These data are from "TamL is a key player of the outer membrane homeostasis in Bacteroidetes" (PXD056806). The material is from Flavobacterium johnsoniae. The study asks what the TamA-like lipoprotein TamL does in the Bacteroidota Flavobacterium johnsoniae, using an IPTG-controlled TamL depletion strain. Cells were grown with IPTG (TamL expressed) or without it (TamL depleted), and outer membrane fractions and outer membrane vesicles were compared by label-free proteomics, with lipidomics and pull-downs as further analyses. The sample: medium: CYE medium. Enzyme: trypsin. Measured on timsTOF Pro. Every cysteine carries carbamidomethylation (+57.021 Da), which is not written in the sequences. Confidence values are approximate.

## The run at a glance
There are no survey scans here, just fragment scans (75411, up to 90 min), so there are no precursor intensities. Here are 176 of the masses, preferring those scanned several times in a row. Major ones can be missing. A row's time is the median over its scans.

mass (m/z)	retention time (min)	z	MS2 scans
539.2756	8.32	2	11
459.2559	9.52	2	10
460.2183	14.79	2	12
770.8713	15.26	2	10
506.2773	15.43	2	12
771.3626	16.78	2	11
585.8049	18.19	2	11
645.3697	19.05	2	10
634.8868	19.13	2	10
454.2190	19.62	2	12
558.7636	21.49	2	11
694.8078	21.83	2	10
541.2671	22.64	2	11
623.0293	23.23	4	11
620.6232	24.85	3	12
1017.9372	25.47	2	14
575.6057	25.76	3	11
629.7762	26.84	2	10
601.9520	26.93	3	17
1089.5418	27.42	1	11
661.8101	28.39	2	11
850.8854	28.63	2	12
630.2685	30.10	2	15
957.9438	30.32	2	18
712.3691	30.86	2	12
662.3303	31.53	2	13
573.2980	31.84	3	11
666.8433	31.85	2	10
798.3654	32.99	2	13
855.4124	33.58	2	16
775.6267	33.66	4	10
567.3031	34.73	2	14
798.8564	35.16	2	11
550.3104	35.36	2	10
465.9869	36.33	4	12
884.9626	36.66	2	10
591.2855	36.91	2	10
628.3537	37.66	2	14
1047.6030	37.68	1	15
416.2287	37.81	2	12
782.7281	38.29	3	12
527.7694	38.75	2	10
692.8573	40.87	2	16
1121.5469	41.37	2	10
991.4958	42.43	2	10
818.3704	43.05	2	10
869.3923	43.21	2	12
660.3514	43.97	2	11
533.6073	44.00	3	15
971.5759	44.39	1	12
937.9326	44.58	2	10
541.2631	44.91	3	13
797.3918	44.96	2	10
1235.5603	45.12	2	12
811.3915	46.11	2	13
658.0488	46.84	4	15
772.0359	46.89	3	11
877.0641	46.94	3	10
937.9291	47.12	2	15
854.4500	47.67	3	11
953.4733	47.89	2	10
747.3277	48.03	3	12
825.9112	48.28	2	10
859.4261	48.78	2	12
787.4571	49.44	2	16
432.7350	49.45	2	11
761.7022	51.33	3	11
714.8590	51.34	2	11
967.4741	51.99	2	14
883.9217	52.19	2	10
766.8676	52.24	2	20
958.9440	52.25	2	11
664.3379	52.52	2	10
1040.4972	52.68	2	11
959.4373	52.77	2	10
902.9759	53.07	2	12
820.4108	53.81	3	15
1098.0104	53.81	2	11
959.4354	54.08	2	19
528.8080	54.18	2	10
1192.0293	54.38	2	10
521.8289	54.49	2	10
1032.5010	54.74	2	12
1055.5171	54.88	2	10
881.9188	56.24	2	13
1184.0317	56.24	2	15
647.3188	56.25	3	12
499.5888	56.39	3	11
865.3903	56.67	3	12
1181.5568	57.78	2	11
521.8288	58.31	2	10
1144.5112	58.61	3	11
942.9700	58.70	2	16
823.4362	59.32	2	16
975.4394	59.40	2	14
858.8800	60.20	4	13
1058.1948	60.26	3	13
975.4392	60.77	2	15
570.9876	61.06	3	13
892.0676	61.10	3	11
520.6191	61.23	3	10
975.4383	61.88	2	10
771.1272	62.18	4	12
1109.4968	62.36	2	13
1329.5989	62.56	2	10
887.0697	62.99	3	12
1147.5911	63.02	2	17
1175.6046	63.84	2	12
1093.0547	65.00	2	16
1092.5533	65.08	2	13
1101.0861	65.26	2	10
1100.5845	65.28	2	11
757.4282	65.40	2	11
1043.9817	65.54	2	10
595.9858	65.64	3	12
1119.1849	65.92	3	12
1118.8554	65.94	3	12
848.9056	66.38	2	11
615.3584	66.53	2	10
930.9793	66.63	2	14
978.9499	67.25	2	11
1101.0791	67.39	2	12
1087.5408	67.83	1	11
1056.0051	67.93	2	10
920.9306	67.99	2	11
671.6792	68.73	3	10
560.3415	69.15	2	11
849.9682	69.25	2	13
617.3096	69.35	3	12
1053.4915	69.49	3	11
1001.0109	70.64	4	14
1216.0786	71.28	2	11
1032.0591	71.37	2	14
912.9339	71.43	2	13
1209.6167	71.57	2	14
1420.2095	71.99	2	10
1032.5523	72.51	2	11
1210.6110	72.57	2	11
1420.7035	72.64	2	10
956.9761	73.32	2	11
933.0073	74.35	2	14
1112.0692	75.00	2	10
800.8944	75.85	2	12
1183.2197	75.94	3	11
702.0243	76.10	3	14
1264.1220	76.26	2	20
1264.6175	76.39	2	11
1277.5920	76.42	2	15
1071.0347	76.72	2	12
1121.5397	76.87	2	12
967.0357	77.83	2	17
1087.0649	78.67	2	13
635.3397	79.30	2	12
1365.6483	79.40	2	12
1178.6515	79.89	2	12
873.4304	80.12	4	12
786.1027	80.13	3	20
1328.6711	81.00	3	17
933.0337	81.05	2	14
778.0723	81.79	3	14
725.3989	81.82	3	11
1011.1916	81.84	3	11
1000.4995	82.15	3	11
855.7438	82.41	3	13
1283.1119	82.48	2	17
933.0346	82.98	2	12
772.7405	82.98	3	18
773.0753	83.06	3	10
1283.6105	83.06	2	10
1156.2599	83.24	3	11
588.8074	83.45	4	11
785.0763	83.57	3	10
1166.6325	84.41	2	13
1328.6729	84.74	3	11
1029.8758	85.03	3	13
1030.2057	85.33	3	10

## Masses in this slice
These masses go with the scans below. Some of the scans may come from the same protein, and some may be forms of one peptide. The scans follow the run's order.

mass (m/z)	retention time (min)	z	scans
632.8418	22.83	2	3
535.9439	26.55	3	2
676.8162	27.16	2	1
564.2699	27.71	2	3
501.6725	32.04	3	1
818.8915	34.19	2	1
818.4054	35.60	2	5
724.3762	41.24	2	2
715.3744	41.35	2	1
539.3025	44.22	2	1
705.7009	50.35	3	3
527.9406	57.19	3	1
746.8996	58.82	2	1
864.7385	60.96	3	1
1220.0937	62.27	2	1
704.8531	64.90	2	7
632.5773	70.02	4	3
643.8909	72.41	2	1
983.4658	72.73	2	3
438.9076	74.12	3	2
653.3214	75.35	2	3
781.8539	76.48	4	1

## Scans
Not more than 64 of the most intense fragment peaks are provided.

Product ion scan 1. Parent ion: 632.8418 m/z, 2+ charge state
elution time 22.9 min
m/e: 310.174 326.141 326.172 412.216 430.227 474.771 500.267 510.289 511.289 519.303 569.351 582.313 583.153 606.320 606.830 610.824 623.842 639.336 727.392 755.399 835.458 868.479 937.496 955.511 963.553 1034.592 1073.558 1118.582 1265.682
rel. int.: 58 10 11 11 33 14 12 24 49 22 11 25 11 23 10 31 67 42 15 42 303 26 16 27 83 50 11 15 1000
Fragment matches:
y7	835.458
y8	963.553
parent-H2O²⁺	623.842
y2	310.174
y9	1034.592
y5	639.336
b7	755.399
b4	430.227
b9	955.511
b8	868.479
y10²⁺	582.313
y4	510.289
b9-H2O	937.496
b10	1118.582
internal PVE	326.172
b4-H2O	412.216
Ranked matches:
  TEAKPVEISYK | 0.99
Source protein: Peptidase family M28 (SAMN05444388_103440, A0A1M5LFZ9)

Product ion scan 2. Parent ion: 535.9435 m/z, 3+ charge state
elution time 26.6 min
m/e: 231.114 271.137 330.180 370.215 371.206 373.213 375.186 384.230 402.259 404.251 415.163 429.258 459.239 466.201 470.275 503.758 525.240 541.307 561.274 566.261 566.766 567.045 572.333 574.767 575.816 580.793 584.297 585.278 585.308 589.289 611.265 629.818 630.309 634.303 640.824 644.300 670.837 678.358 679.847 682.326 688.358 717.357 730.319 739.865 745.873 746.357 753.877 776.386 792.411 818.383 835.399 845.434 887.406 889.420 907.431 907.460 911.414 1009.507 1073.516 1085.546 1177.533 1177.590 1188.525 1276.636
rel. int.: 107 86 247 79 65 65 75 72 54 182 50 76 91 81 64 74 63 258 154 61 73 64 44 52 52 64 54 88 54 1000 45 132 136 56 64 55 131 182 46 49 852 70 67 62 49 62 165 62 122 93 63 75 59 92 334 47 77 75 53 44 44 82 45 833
Fragment matches:
y11²⁺	589.289
y13²⁺	688.358
y12	1276.636
y8	907.431
y5	541.307
b3	330.180
y4	404.251
y6	678.358
y14²⁺	753.877
y12-NH3²⁺	630.309
y12-H2O²⁺	629.818
y7	792.411
b2	231.114
y8-H2O	889.420
y13³⁺	459.239
y11	1177.590
internal VDNH	466.201
b9-NH3	911.414
b4	429.258
y9²⁺	503.758
y13-NH3²⁺	679.847
Ranked matches:
  VMVVGNVDNHHLSGK | 0.99
Source protein: Mannose-1-phosphate guanylyltransferase (GDP) (Fjoh_0355, A5FN33)

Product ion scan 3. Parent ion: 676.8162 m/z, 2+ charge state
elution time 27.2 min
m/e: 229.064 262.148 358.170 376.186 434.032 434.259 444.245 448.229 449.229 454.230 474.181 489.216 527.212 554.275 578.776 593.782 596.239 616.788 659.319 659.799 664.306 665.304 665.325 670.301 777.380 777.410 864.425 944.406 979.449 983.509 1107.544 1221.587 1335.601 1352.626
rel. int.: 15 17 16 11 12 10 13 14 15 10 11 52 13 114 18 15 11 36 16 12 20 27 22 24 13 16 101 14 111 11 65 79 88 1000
Fragment matches:
parent	1352.626
y9²⁺	554.275
y8	979.449
y7	864.425
y10	1221.587
y9	1107.544
b4	489.216
y5	664.306
y2	262.148
internal NKD	358.170
b2-NH3	229.064
y3	448.229
y6	777.380
internal KDSI	444.245
Ranked matches:
  MNKDSISEWSR | 0.99
Source protein: DUF2911 domain-containing protein (SAMN05444388_11577, A0A1M5V0K1)

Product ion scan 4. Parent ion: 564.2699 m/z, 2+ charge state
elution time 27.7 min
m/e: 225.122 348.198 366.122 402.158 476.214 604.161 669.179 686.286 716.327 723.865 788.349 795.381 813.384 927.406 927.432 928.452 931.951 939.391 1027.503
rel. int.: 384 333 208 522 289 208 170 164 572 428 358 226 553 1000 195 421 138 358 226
Fragment matches:
b3	348.198
y7	927.432
Ranked matches:
  SLFEM[Oxidation]TVER | 0.90
Source protein: Mannose-1-phosphate guanylyltransferase (GDP) (Fjoh_0355, A5FN33)

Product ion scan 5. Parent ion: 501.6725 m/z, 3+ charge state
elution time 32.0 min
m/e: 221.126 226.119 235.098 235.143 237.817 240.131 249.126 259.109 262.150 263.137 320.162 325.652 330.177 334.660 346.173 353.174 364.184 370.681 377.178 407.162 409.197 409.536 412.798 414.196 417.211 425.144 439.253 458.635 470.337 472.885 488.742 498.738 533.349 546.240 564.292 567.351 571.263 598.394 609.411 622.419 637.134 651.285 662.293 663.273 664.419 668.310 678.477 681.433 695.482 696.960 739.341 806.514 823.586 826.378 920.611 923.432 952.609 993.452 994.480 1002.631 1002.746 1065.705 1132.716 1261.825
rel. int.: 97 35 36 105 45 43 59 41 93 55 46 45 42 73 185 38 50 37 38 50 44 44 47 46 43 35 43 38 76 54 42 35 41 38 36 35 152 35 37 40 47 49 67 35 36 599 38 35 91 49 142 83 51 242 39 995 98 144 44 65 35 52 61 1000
Fragment matches:
y11	1261.825
y8	952.609
y6	695.482
y4	470.337
y9	1065.705
y7	823.586
internal PVIE	439.253
y9²⁺	533.349
b11²⁺	622.419
internal PVIEK	567.351
Ranked matches:
  LKPVIEKPKPILK | 0.80
Source protein: DNA mismatch repair protein MutS domain protein (Fjoh_2913, A5FFT2), if the peptide is right
Apparently also in the isolation window: YVTFAPSAPGHDSR [z=3] - y2 262.150, b2 263.137, b3 364.184, y3 377.178, y5 571.263, y6 668.310, y8 826.378, y9 923.432

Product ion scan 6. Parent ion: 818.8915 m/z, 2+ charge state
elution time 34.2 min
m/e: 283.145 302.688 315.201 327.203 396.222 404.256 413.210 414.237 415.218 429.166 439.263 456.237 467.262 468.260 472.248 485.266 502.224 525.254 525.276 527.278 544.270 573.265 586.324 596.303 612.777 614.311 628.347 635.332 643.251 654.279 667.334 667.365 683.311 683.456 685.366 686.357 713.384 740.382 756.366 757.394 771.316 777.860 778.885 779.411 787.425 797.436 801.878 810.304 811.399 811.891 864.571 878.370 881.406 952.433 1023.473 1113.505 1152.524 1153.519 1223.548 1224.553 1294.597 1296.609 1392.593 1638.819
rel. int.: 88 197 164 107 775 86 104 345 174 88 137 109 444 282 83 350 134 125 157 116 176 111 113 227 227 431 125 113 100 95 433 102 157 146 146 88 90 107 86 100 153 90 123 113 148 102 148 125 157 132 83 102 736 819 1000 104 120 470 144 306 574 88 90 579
Fragment matches:
y9	1023.473
y8	952.433
b5-H2O	396.222
y7	881.406
y12	1294.597
b6-H2O	467.262
b8-H2O	667.334
b7	614.311
b6	485.266
b5	414.237
b7-H2O	596.303
y13²⁺	683.311
y11	1223.548
y10	1152.524
internal LAAA	327.203
b12	1113.505
Ranked matches:
  ASLAAAEAANN[Deamidated]QDYVK | 0.25
  ASLAAAEAAN[Deamidated]NQDYVK | 0.25
  ASLAAAEAANNQ[Deamidated]DYVK | 0.25
Positional isomers that this scan does not fully resolve.
Source protein: DUF2911 domain-containing protein (SAMN05444388_11577, A0A1M5V0K1), if the peptide is right

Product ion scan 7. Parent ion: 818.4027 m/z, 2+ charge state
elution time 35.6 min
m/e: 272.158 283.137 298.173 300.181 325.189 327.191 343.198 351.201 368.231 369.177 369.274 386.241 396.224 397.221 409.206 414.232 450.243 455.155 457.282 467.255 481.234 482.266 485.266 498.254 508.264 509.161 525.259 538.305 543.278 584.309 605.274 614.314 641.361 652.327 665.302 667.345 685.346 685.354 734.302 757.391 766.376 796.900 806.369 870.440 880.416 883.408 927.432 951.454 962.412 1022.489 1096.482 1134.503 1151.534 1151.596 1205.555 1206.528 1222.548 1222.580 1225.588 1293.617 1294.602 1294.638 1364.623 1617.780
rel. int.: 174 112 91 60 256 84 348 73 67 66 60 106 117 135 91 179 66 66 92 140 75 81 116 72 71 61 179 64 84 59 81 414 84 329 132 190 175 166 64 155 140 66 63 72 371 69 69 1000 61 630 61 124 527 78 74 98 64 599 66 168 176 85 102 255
Fragment matches:
y8	951.454
y9	1022.489
y11	1222.580
y10	1151.534
b7	614.314
y7	880.416
b4	343.198
y5	652.327
b4-H2O	325.189
b8-H2O	667.345
b5	414.232
b3	272.158
y12	1293.617
b8	685.354
b6-H2O	467.255
y6	766.376
y10-NH3	1134.503
b5-H2O	396.224
b6	485.266
a5	386.241
y13	1364.623
y11-NH3	1205.555
b10	870.440
Ranked matches:
  ASLAAAEAANNQDYVK | 0.99
Source protein: DUF2911 domain-containing protein (SAMN05444388_11577, A0A1M5V0K1)

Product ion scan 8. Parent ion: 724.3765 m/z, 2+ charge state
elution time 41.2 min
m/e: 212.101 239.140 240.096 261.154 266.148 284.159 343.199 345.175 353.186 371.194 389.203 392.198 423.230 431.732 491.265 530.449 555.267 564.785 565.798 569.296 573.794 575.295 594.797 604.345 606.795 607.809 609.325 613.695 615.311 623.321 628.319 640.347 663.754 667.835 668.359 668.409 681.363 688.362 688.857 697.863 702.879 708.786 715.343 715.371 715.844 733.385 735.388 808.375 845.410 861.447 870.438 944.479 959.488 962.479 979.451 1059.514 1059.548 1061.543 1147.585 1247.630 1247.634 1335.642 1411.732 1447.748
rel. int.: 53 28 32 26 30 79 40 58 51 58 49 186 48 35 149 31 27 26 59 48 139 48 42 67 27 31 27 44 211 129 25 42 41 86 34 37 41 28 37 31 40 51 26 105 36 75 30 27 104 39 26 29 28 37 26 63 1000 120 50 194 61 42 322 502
Fragment matches:
y9	1059.548
parent	1447.748
y11-H2O²⁺	615.311
y11	1247.630
y3	392.198
y4	491.265
y10²⁺	573.794
b7	715.371
y12²⁺	667.835
b3-H2O	284.159
y6	733.385
y5	604.345
b4-H2O	371.194
b4	389.203
b6-H2O	569.296
y7	861.447
internal PTQEIV	668.359
y8-H2O	944.479
y2	261.154
y10-H2O²⁺	564.785
Ranked matches:
  ISTSPTQEIVMNK | 0.99
Source protein: Peptidase family M28 (SAMN05444388_103440, A0A1M5LFZ9)

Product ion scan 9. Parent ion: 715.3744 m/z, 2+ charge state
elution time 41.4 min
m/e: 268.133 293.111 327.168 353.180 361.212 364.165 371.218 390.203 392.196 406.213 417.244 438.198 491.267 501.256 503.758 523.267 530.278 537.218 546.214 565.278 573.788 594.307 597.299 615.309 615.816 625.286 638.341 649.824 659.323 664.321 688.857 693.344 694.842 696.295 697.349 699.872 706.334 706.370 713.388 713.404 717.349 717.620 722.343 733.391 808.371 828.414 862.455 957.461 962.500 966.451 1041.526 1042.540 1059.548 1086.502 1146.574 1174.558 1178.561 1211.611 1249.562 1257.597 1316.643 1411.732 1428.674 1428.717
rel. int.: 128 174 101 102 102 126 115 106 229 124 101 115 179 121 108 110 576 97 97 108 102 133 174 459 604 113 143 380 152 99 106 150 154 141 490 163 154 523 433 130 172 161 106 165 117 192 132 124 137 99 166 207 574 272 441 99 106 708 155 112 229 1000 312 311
Compared with scan 8, this peptide measures about 18.00 Da lighter. The peaks in common include scan 8's y3, y4, y6, y9 and y10²⁺.
Fragment matches:
y11-H2O	1211.611
y11²⁺+i	615.816
y9²⁺	530.278
y9	1059.548
parent-H2O²⁺	706.370
b7	697.349
y11²⁺	615.309
y10	1146.574
y12-H2O²⁺	649.824
y3	392.196
y12	1316.643
y9-NH3	1042.540
y4	491.267
y9-H2O	1041.526
y6	733.391
y8	962.500
b8-H2O	808.371
y10-NH3²⁺	565.278
b4-H2O	353.180
y10²⁺	573.788
internal PTQ	327.168
Ranked matches:
  IST[Dehydrated]SPTQEIVMNK | 0.85
  IS[Dehydrated]TSPTQEIVMNK | 0.05
Positional isomers that this scan does not fully resolve.
Source protein: Peptidase family M28 (SAMN05444388_103440, A0A1M5LFZ9)

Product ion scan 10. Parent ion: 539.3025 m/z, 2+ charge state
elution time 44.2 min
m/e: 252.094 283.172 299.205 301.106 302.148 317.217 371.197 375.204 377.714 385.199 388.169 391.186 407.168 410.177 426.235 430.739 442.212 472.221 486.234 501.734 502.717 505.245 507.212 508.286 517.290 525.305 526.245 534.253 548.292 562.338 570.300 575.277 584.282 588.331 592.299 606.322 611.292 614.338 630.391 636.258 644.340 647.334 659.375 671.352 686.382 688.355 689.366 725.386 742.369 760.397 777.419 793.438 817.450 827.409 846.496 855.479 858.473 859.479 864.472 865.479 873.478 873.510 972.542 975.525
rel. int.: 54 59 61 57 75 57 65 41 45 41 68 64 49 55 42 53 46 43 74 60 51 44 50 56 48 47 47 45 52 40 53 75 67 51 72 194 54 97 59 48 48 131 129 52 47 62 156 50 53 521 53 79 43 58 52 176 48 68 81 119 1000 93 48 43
Fragment matches:
y7	864.472
y6	793.438
y5	630.391
y4	517.290
Ranked matches:
  GGVAYIEIQK | 0.90
Source protein: Hypothetical lipoprotein (Fjoh_2679, A5FGG2)

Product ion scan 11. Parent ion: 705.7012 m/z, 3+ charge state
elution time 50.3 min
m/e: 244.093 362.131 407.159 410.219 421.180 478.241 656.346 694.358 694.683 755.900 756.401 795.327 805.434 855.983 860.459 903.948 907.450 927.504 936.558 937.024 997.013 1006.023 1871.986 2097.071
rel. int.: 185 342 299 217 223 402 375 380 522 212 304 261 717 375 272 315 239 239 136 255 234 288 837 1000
Fragment matches:
y16	1871.986
y14²⁺	805.434
y13²⁺+i	756.401
b3	407.159
y16-H2O²⁺	927.504
y13²⁺	755.900
b2	244.093
Ranked matches:
  NEYVVLSAHYDHIGIEKK | 0.60
Source protein: Peptidase family M28 (SAMN05444388_103440, A0A1M5LFZ9), if the peptide is right

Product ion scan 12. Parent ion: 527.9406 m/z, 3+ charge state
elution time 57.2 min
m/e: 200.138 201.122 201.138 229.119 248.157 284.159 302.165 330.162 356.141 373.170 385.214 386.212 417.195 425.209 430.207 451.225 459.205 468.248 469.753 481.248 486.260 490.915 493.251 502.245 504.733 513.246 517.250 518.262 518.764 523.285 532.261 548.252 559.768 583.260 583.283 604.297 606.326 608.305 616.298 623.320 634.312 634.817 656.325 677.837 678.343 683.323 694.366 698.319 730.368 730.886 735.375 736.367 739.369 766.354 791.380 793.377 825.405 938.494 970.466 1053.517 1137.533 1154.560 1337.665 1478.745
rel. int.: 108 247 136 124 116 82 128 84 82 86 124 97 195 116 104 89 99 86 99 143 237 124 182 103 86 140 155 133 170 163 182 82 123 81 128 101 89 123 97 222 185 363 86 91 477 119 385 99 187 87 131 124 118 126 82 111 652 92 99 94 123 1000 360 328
Fragment matches:
y10	1154.560
y7	825.405
y6	694.366
y12-NH3	1337.665
y4	486.260
y5	623.320
internal SITD	417.195
y9-H2O²⁺+i	518.764
y9-H2O²⁺	518.262
y3	385.214
y10-NH3	1137.533
y2	248.157
a2	200.138
y8²⁺	469.753
y9	1053.517
y8	938.494
y12²⁺	677.837
y4-H2O	468.248
internal ITD	330.162
Ranked matches:
  NISITDLMAHTHTK | 0.99
Source protein: Exodeoxyribonuclease 7 large subunit (Fjoh_3775, A5FDD2)

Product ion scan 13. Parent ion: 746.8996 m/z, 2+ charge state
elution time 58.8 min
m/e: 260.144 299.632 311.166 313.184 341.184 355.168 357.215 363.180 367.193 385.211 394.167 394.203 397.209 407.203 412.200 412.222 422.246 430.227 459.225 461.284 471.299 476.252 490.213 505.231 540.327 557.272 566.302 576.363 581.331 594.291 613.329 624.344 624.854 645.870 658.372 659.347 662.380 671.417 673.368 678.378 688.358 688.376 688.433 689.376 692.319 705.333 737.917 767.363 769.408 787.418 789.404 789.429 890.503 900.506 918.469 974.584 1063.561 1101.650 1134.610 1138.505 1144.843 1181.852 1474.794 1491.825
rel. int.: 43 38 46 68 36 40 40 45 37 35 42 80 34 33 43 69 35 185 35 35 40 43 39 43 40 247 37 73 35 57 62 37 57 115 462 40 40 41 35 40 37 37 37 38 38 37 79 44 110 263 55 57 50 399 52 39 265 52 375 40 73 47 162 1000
Fragment matches:
y6	658.372
y8	900.506
y10	1134.610
y9	1063.561
y7	787.418
b5	430.227
y7-H2O	769.408
b5-H2O	412.222
y12-NH3²⁺	659.347
y11²⁺	624.344
b7-H2O	688.358
b4-H2O	341.184
y7-H2O²⁺	385.211
Ranked matches:
  TGSIAYIEPEATLK | 0.90
Source protein: DNA mismatch repair protein MutS domain protein (Fjoh_2913, A5FFT2)

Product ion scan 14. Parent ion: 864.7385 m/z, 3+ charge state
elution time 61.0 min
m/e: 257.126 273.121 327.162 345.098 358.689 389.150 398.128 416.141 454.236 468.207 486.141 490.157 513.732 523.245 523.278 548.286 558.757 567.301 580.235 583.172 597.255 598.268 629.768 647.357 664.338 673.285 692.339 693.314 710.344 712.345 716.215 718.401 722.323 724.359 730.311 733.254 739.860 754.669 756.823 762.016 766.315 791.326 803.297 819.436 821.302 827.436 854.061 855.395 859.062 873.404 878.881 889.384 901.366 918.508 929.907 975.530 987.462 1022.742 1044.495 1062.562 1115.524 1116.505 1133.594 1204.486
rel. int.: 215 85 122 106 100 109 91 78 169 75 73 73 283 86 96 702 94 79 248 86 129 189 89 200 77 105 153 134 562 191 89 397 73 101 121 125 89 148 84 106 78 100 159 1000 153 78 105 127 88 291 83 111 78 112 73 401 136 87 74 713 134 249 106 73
Fragment matches:
y8	819.436
y11	1062.562
y5	548.286
b6	710.344
y10	975.530
y7	718.401
b7	873.404
b5-NH3	580.235
b2	257.126
y6	647.357
b6-H2O	692.339
b8	987.462
b6-NH3	693.314
b10	1115.524
b5	597.255
b7-H2O	855.395
y9	918.508
y12	1133.594
y11-NH3²⁺	523.278
parent-NH3³⁺	859.062
y12²⁺	567.301
internal ANDD	416.141
b9	1044.495
Ranked matches:
  QQPDQIYNGANDDASGVTAVAQMAK | 0.99
Source protein: Peptidase family M28 (SAMN05444388_103440, A0A1M5LFZ9)

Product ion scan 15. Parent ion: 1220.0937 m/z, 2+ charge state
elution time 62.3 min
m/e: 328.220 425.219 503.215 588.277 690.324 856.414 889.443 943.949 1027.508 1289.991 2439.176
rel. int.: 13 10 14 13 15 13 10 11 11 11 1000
Fragment matches:
parent	2439.176
y4	588.277
y14²⁺	856.414
b3	328.220
y7	889.443
y3	425.219
Ranked matches:
  ILTDIGDNQSIENHLSTYSYR | 0.90
Source protein: DNA mismatch repair protein MutS domain protein (Fjoh_2913, A5FFT2)

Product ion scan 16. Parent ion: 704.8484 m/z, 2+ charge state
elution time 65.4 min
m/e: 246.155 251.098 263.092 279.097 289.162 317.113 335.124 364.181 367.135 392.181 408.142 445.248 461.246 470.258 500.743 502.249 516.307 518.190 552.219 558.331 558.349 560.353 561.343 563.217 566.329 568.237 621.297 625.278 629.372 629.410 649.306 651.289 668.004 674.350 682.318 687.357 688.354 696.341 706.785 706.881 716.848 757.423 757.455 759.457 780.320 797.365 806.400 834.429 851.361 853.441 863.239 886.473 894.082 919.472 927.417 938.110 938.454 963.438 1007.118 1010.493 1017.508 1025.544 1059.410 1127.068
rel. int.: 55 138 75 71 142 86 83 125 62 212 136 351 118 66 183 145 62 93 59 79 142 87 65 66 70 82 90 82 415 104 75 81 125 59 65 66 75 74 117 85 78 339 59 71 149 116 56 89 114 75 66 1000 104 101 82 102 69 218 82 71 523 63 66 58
Fragment matches:
y8	886.473
y9	1017.508
y6	629.372
y4	445.248
y7	757.423
b3	392.181
y9-NH3²⁺	500.743
b6	780.320
a2	251.098
a3	364.181
b7	851.361
y5	558.331
parent-NH3²⁺	696.341
b2	279.097
y2	246.155
Ranked matches:
  YDIMEQALAQAR | 0.99
Source protein: Polyribonucleotide nucleotidyltransferase (pnp, A5FJZ1)

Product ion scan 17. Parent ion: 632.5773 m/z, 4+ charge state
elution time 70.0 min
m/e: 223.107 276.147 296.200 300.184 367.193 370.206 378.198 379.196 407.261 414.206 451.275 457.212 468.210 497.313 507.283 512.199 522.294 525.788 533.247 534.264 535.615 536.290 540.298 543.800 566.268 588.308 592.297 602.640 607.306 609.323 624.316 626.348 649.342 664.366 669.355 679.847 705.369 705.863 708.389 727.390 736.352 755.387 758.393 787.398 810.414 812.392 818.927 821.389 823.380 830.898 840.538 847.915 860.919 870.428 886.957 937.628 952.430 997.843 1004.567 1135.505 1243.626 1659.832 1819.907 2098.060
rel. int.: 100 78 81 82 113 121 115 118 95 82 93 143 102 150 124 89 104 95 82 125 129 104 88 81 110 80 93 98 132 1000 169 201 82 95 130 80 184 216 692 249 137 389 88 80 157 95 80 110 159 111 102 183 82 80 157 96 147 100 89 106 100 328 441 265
Fragment matches:
y5	609.323
y6	708.389
b16	1819.907
b7	755.387
y14	1659.832
y18	2098.060
b6	626.348
y12²⁺	705.369
y15²⁺	886.957
b16³⁺	607.306
internal SYK	379.196
b7²⁺	378.198
y14-H2O²⁺	821.389
y4	522.294
y3	407.261
b12-H2O²⁺	664.366
y5-NH3	592.297
Ranked matches:
  TEAKPVEISYKVEESEVSDFLK | 0.90
Source protein: Peptidase family M28 (SAMN05444388_103440, A0A1M5LFZ9)

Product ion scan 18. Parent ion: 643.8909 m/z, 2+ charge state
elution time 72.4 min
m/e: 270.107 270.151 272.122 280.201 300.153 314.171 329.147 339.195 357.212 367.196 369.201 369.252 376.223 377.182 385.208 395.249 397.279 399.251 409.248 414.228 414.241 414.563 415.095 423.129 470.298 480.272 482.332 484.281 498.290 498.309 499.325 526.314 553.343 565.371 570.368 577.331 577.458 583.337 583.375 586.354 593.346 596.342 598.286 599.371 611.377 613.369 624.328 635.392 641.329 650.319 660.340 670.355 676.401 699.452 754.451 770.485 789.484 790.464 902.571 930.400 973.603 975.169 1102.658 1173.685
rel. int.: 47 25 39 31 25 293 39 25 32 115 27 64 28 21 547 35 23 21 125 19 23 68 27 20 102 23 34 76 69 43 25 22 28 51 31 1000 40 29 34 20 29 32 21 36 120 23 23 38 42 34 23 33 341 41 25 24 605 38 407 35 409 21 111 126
Fragment matches:
y5	577.331
y7	789.484
b4	385.208
y9	973.603
y8	902.571
y6	676.401
b3	314.171
y11	1173.685
b6	611.377
y3	367.196
y10	1102.658
a5	470.298
b5	498.290
internal AEA	272.122
y7²⁺	395.249
a4	357.212
internal AILV	397.279
y4	480.272
Ranked matches:
  IAEAILVPIYGK | 0.99
Source protein: Hypothetical lipoprotein (Fjoh_2679, A5FGG2)

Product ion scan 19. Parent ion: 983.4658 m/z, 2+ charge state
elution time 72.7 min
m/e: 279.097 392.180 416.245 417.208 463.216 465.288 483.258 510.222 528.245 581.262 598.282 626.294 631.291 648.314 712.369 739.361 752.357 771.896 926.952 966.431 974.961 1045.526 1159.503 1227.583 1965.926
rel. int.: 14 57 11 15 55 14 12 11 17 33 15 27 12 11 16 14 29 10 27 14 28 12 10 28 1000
Fragment matches:
parent	1965.926
b3	392.180
b4	463.216
y13²⁺	752.357
b2	279.097
b6	739.361
Ranked matches:
  DYLAYITGFDKSNMAEK | 0.90
Source protein: Peptidase family M28 (SAMN05444388_103440, A0A1M5LFZ9)

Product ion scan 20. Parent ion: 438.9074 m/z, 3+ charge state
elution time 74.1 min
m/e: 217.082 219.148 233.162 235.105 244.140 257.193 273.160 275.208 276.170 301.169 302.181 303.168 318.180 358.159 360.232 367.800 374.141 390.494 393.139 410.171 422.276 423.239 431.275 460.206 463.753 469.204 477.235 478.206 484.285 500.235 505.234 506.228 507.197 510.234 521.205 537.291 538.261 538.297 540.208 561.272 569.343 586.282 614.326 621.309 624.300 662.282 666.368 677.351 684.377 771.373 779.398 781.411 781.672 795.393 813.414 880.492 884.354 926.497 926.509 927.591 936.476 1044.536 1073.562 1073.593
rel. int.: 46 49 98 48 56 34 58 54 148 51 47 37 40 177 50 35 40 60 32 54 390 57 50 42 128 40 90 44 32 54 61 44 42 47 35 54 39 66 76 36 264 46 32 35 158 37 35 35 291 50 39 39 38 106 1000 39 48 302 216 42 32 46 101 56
Fragment matches:
y6	813.414
y3	422.276
y7	926.497
y5	684.377
y4	569.343
internal LED	358.159
internal FK	276.170
y7²⁺	463.753
y8	1073.562
internal FFK	423.239
y2	275.208
internal DFF	410.171
y8²⁺	537.291
internal AVF	318.180
y5-H2O	666.368
b5-H2O	484.285
Ranked matches:
  AAVFLEDFFKK | 0.99
Source protein: Peptidase family M28 (SAMN05444388_103440, A0A1M5LFZ9)

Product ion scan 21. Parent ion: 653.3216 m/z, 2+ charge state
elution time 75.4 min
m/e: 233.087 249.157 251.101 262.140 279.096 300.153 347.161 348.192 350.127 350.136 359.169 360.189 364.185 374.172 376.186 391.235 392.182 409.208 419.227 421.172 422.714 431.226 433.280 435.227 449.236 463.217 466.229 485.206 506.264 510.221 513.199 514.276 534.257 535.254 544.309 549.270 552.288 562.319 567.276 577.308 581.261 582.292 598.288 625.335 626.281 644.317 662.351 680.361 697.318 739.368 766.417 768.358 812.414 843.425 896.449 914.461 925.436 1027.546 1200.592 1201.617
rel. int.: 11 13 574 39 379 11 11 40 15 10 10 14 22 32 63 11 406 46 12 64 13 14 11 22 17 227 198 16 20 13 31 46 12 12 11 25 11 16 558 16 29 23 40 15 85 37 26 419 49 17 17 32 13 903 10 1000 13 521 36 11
Against scan 19, this peptide measures about 660.29 Da lighter. The peaks in common include scan 19's b2, b3, b4 and b6.
Fragment matches:
y8	914.461
y7	843.425
a2	251.101
y5	567.276
y9	1027.546
y6	680.361
b3	392.182
b2	279.096
b4	463.217
y4	466.229
b5	626.281
internal TGFD	421.172
y3	409.208
y9²⁺	514.276
internal YLA	348.192
a5	598.288
y2	262.140
parent-H2O²⁺	644.317
b3-H2O	374.172
y6-H2O	662.351
y5-H2O	549.270
a4	435.227
a3	364.185
internal AYIT	449.236
b6	739.368
internal ITGF	419.227
y8-H2O	896.449
Ranked matches:
  DYLAYITGFDK | 0.99
Source protein: Peptidase family M28 (SAMN05444388_103440, A0A1M5LFZ9)

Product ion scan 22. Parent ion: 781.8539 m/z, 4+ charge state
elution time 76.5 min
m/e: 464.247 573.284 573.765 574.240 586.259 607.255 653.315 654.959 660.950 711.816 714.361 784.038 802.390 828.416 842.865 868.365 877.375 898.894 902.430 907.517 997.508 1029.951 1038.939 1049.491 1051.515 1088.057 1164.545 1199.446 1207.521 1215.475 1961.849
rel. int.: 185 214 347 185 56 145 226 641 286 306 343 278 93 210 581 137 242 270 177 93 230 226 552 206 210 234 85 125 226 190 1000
Fragment matches:
y13²⁺	842.865
b10-H2O²⁺	573.765
b6	714.361
b12-H2O²⁺	711.816
y14-NH3²⁺	898.894
b9	1049.491
b8	902.430
y5-H2O	607.255
b10	1164.545
internal PCQSL	586.259
Ranked matches:
  KPCQSLSTFDFENFDFYHHVSDEFK | 0.30
  KPCQSISTFDFENFDFYHHVSDEFK | 0.30
I/L variants: identical fragment masses.
Source protein: Peptidase family M28 (SAMN05444388_103440, A0A1M5LFZ9), if the peptide is right

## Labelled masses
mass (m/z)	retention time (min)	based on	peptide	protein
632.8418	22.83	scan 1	TEAKPVEISYK	Peptidase family M28 (A0A1M5LFZ9)
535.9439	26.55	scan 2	VMVVGNVDNHHLSGK	Mannose-1-phosphate guanylyltransferase (GDP) (A5FN33)
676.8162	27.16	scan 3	MNKDSISEWSR	DUF2911 domain-containing protein (A0A1M5V0K1)
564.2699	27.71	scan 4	SLFEM[Oxidation]TVER	Mannose-1-phosphate guanylyltransferase (GDP) (A5FN33)
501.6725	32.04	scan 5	LKPVIEKPKPILK (uncertain)	DNA mismatch repair protein MutS domain protein (A5FFT2), if the peptide is right
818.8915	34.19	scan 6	ASLAAAEAANN[Deamidated]QDYVK (only a guess)	DUF2911 domain-containing protein (A0A1M5V0K1), if the peptide is right
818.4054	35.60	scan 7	ASLAAAEAANNQDYVK	DUF2911 domain-containing protein (A0A1M5V0K1)
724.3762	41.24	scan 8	ISTSPTQEIVMNK	Peptidase family M28 (A0A1M5LFZ9)
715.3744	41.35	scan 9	IST[Dehydrated]SPTQEIVMNK (site uncertain)	Peptidase family M28 (A0A1M5LFZ9)
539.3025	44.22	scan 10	GGVAYIEIQK	Hypothetical lipoprotein (A5FGG2)
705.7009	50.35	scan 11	NEYVVLSAHYDHIGIEKK (uncertain)	Peptidase family M28 (A0A1M5LFZ9), if the peptide is right
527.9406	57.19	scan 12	NISITDLMAHTHTK	Exodeoxyribonuclease 7 large subunit (A5FDD2)
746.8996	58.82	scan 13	TGSIAYIEPEATLK	DNA mismatch repair protein MutS domain protein (A5FFT2)
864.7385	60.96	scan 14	QQPDQIYNGANDDASGVTAVAQMAK	Peptidase family M28 (A0A1M5LFZ9)
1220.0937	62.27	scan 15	ILTDIGDNQSIENHLSTYSYR	DNA mismatch repair protein MutS domain protein (A5FFT2)
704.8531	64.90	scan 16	YDIMEQALAQAR	pnp
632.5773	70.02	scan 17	TEAKPVEISYKVEESEVSDFLK	Peptidase family M28 (A0A1M5LFZ9)
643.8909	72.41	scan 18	IAEAILVPIYGK	Hypothetical lipoprotein (A5FGG2)
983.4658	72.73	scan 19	DYLAYITGFDKSNMAEK	Peptidase family M28 (A0A1M5LFZ9)
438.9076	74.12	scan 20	AAVFLEDFFKK	Peptidase family M28 (A0A1M5LFZ9)
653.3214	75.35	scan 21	DYLAYITGFDK	Peptidase family M28 (A0A1M5LFZ9)
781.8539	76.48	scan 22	KPCQSLSTFDFENFDFYHHVSDEFK (only a guess)	Peptidase family M28 (A0A1M5LFZ9), if the peptide is right

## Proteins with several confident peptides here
- Scans 1, 8, 9, 14, 17, 19, 20 and 21: 7 peptides of Peptidase family M28 (SAMN05444388_103440, A0A1M5LFZ9). These scans cover residues 29-50, 70-80, 135-159, 216-232 and 313-325 of its 325 residues. Scans 11 and 22 may belong here too.
- Scans 2 and 4: 2 peptides of Mannose-1-phosphate guanylyltransferase (GDP) (Fjoh_0355, A5FN33). These scans cover residues 40-48 and 56-70 of its 335 residues.
- Scans 3 and 7: 2 peptides of DUF2911 domain-containing protein (SAMN05444388_11577, A0A1M5V0K1). These scans cover residues 254-280 of its 280 residues. Scan 6 may belong here too.
- Scans 10 and 18: 2 peptides of Hypothetical lipoprotein (Fjoh_2679, A5FGG2). These scans cover residues 54-65 and 94-103 of its 115 residues.
- Scans 13 and 15: 2 peptides of DNA mismatch repair protein MutS domain protein (Fjoh_2913, A5FFT2). These scans cover residues 220-233 and 382-402 of its 721 residues. Scan 5 may belong here too.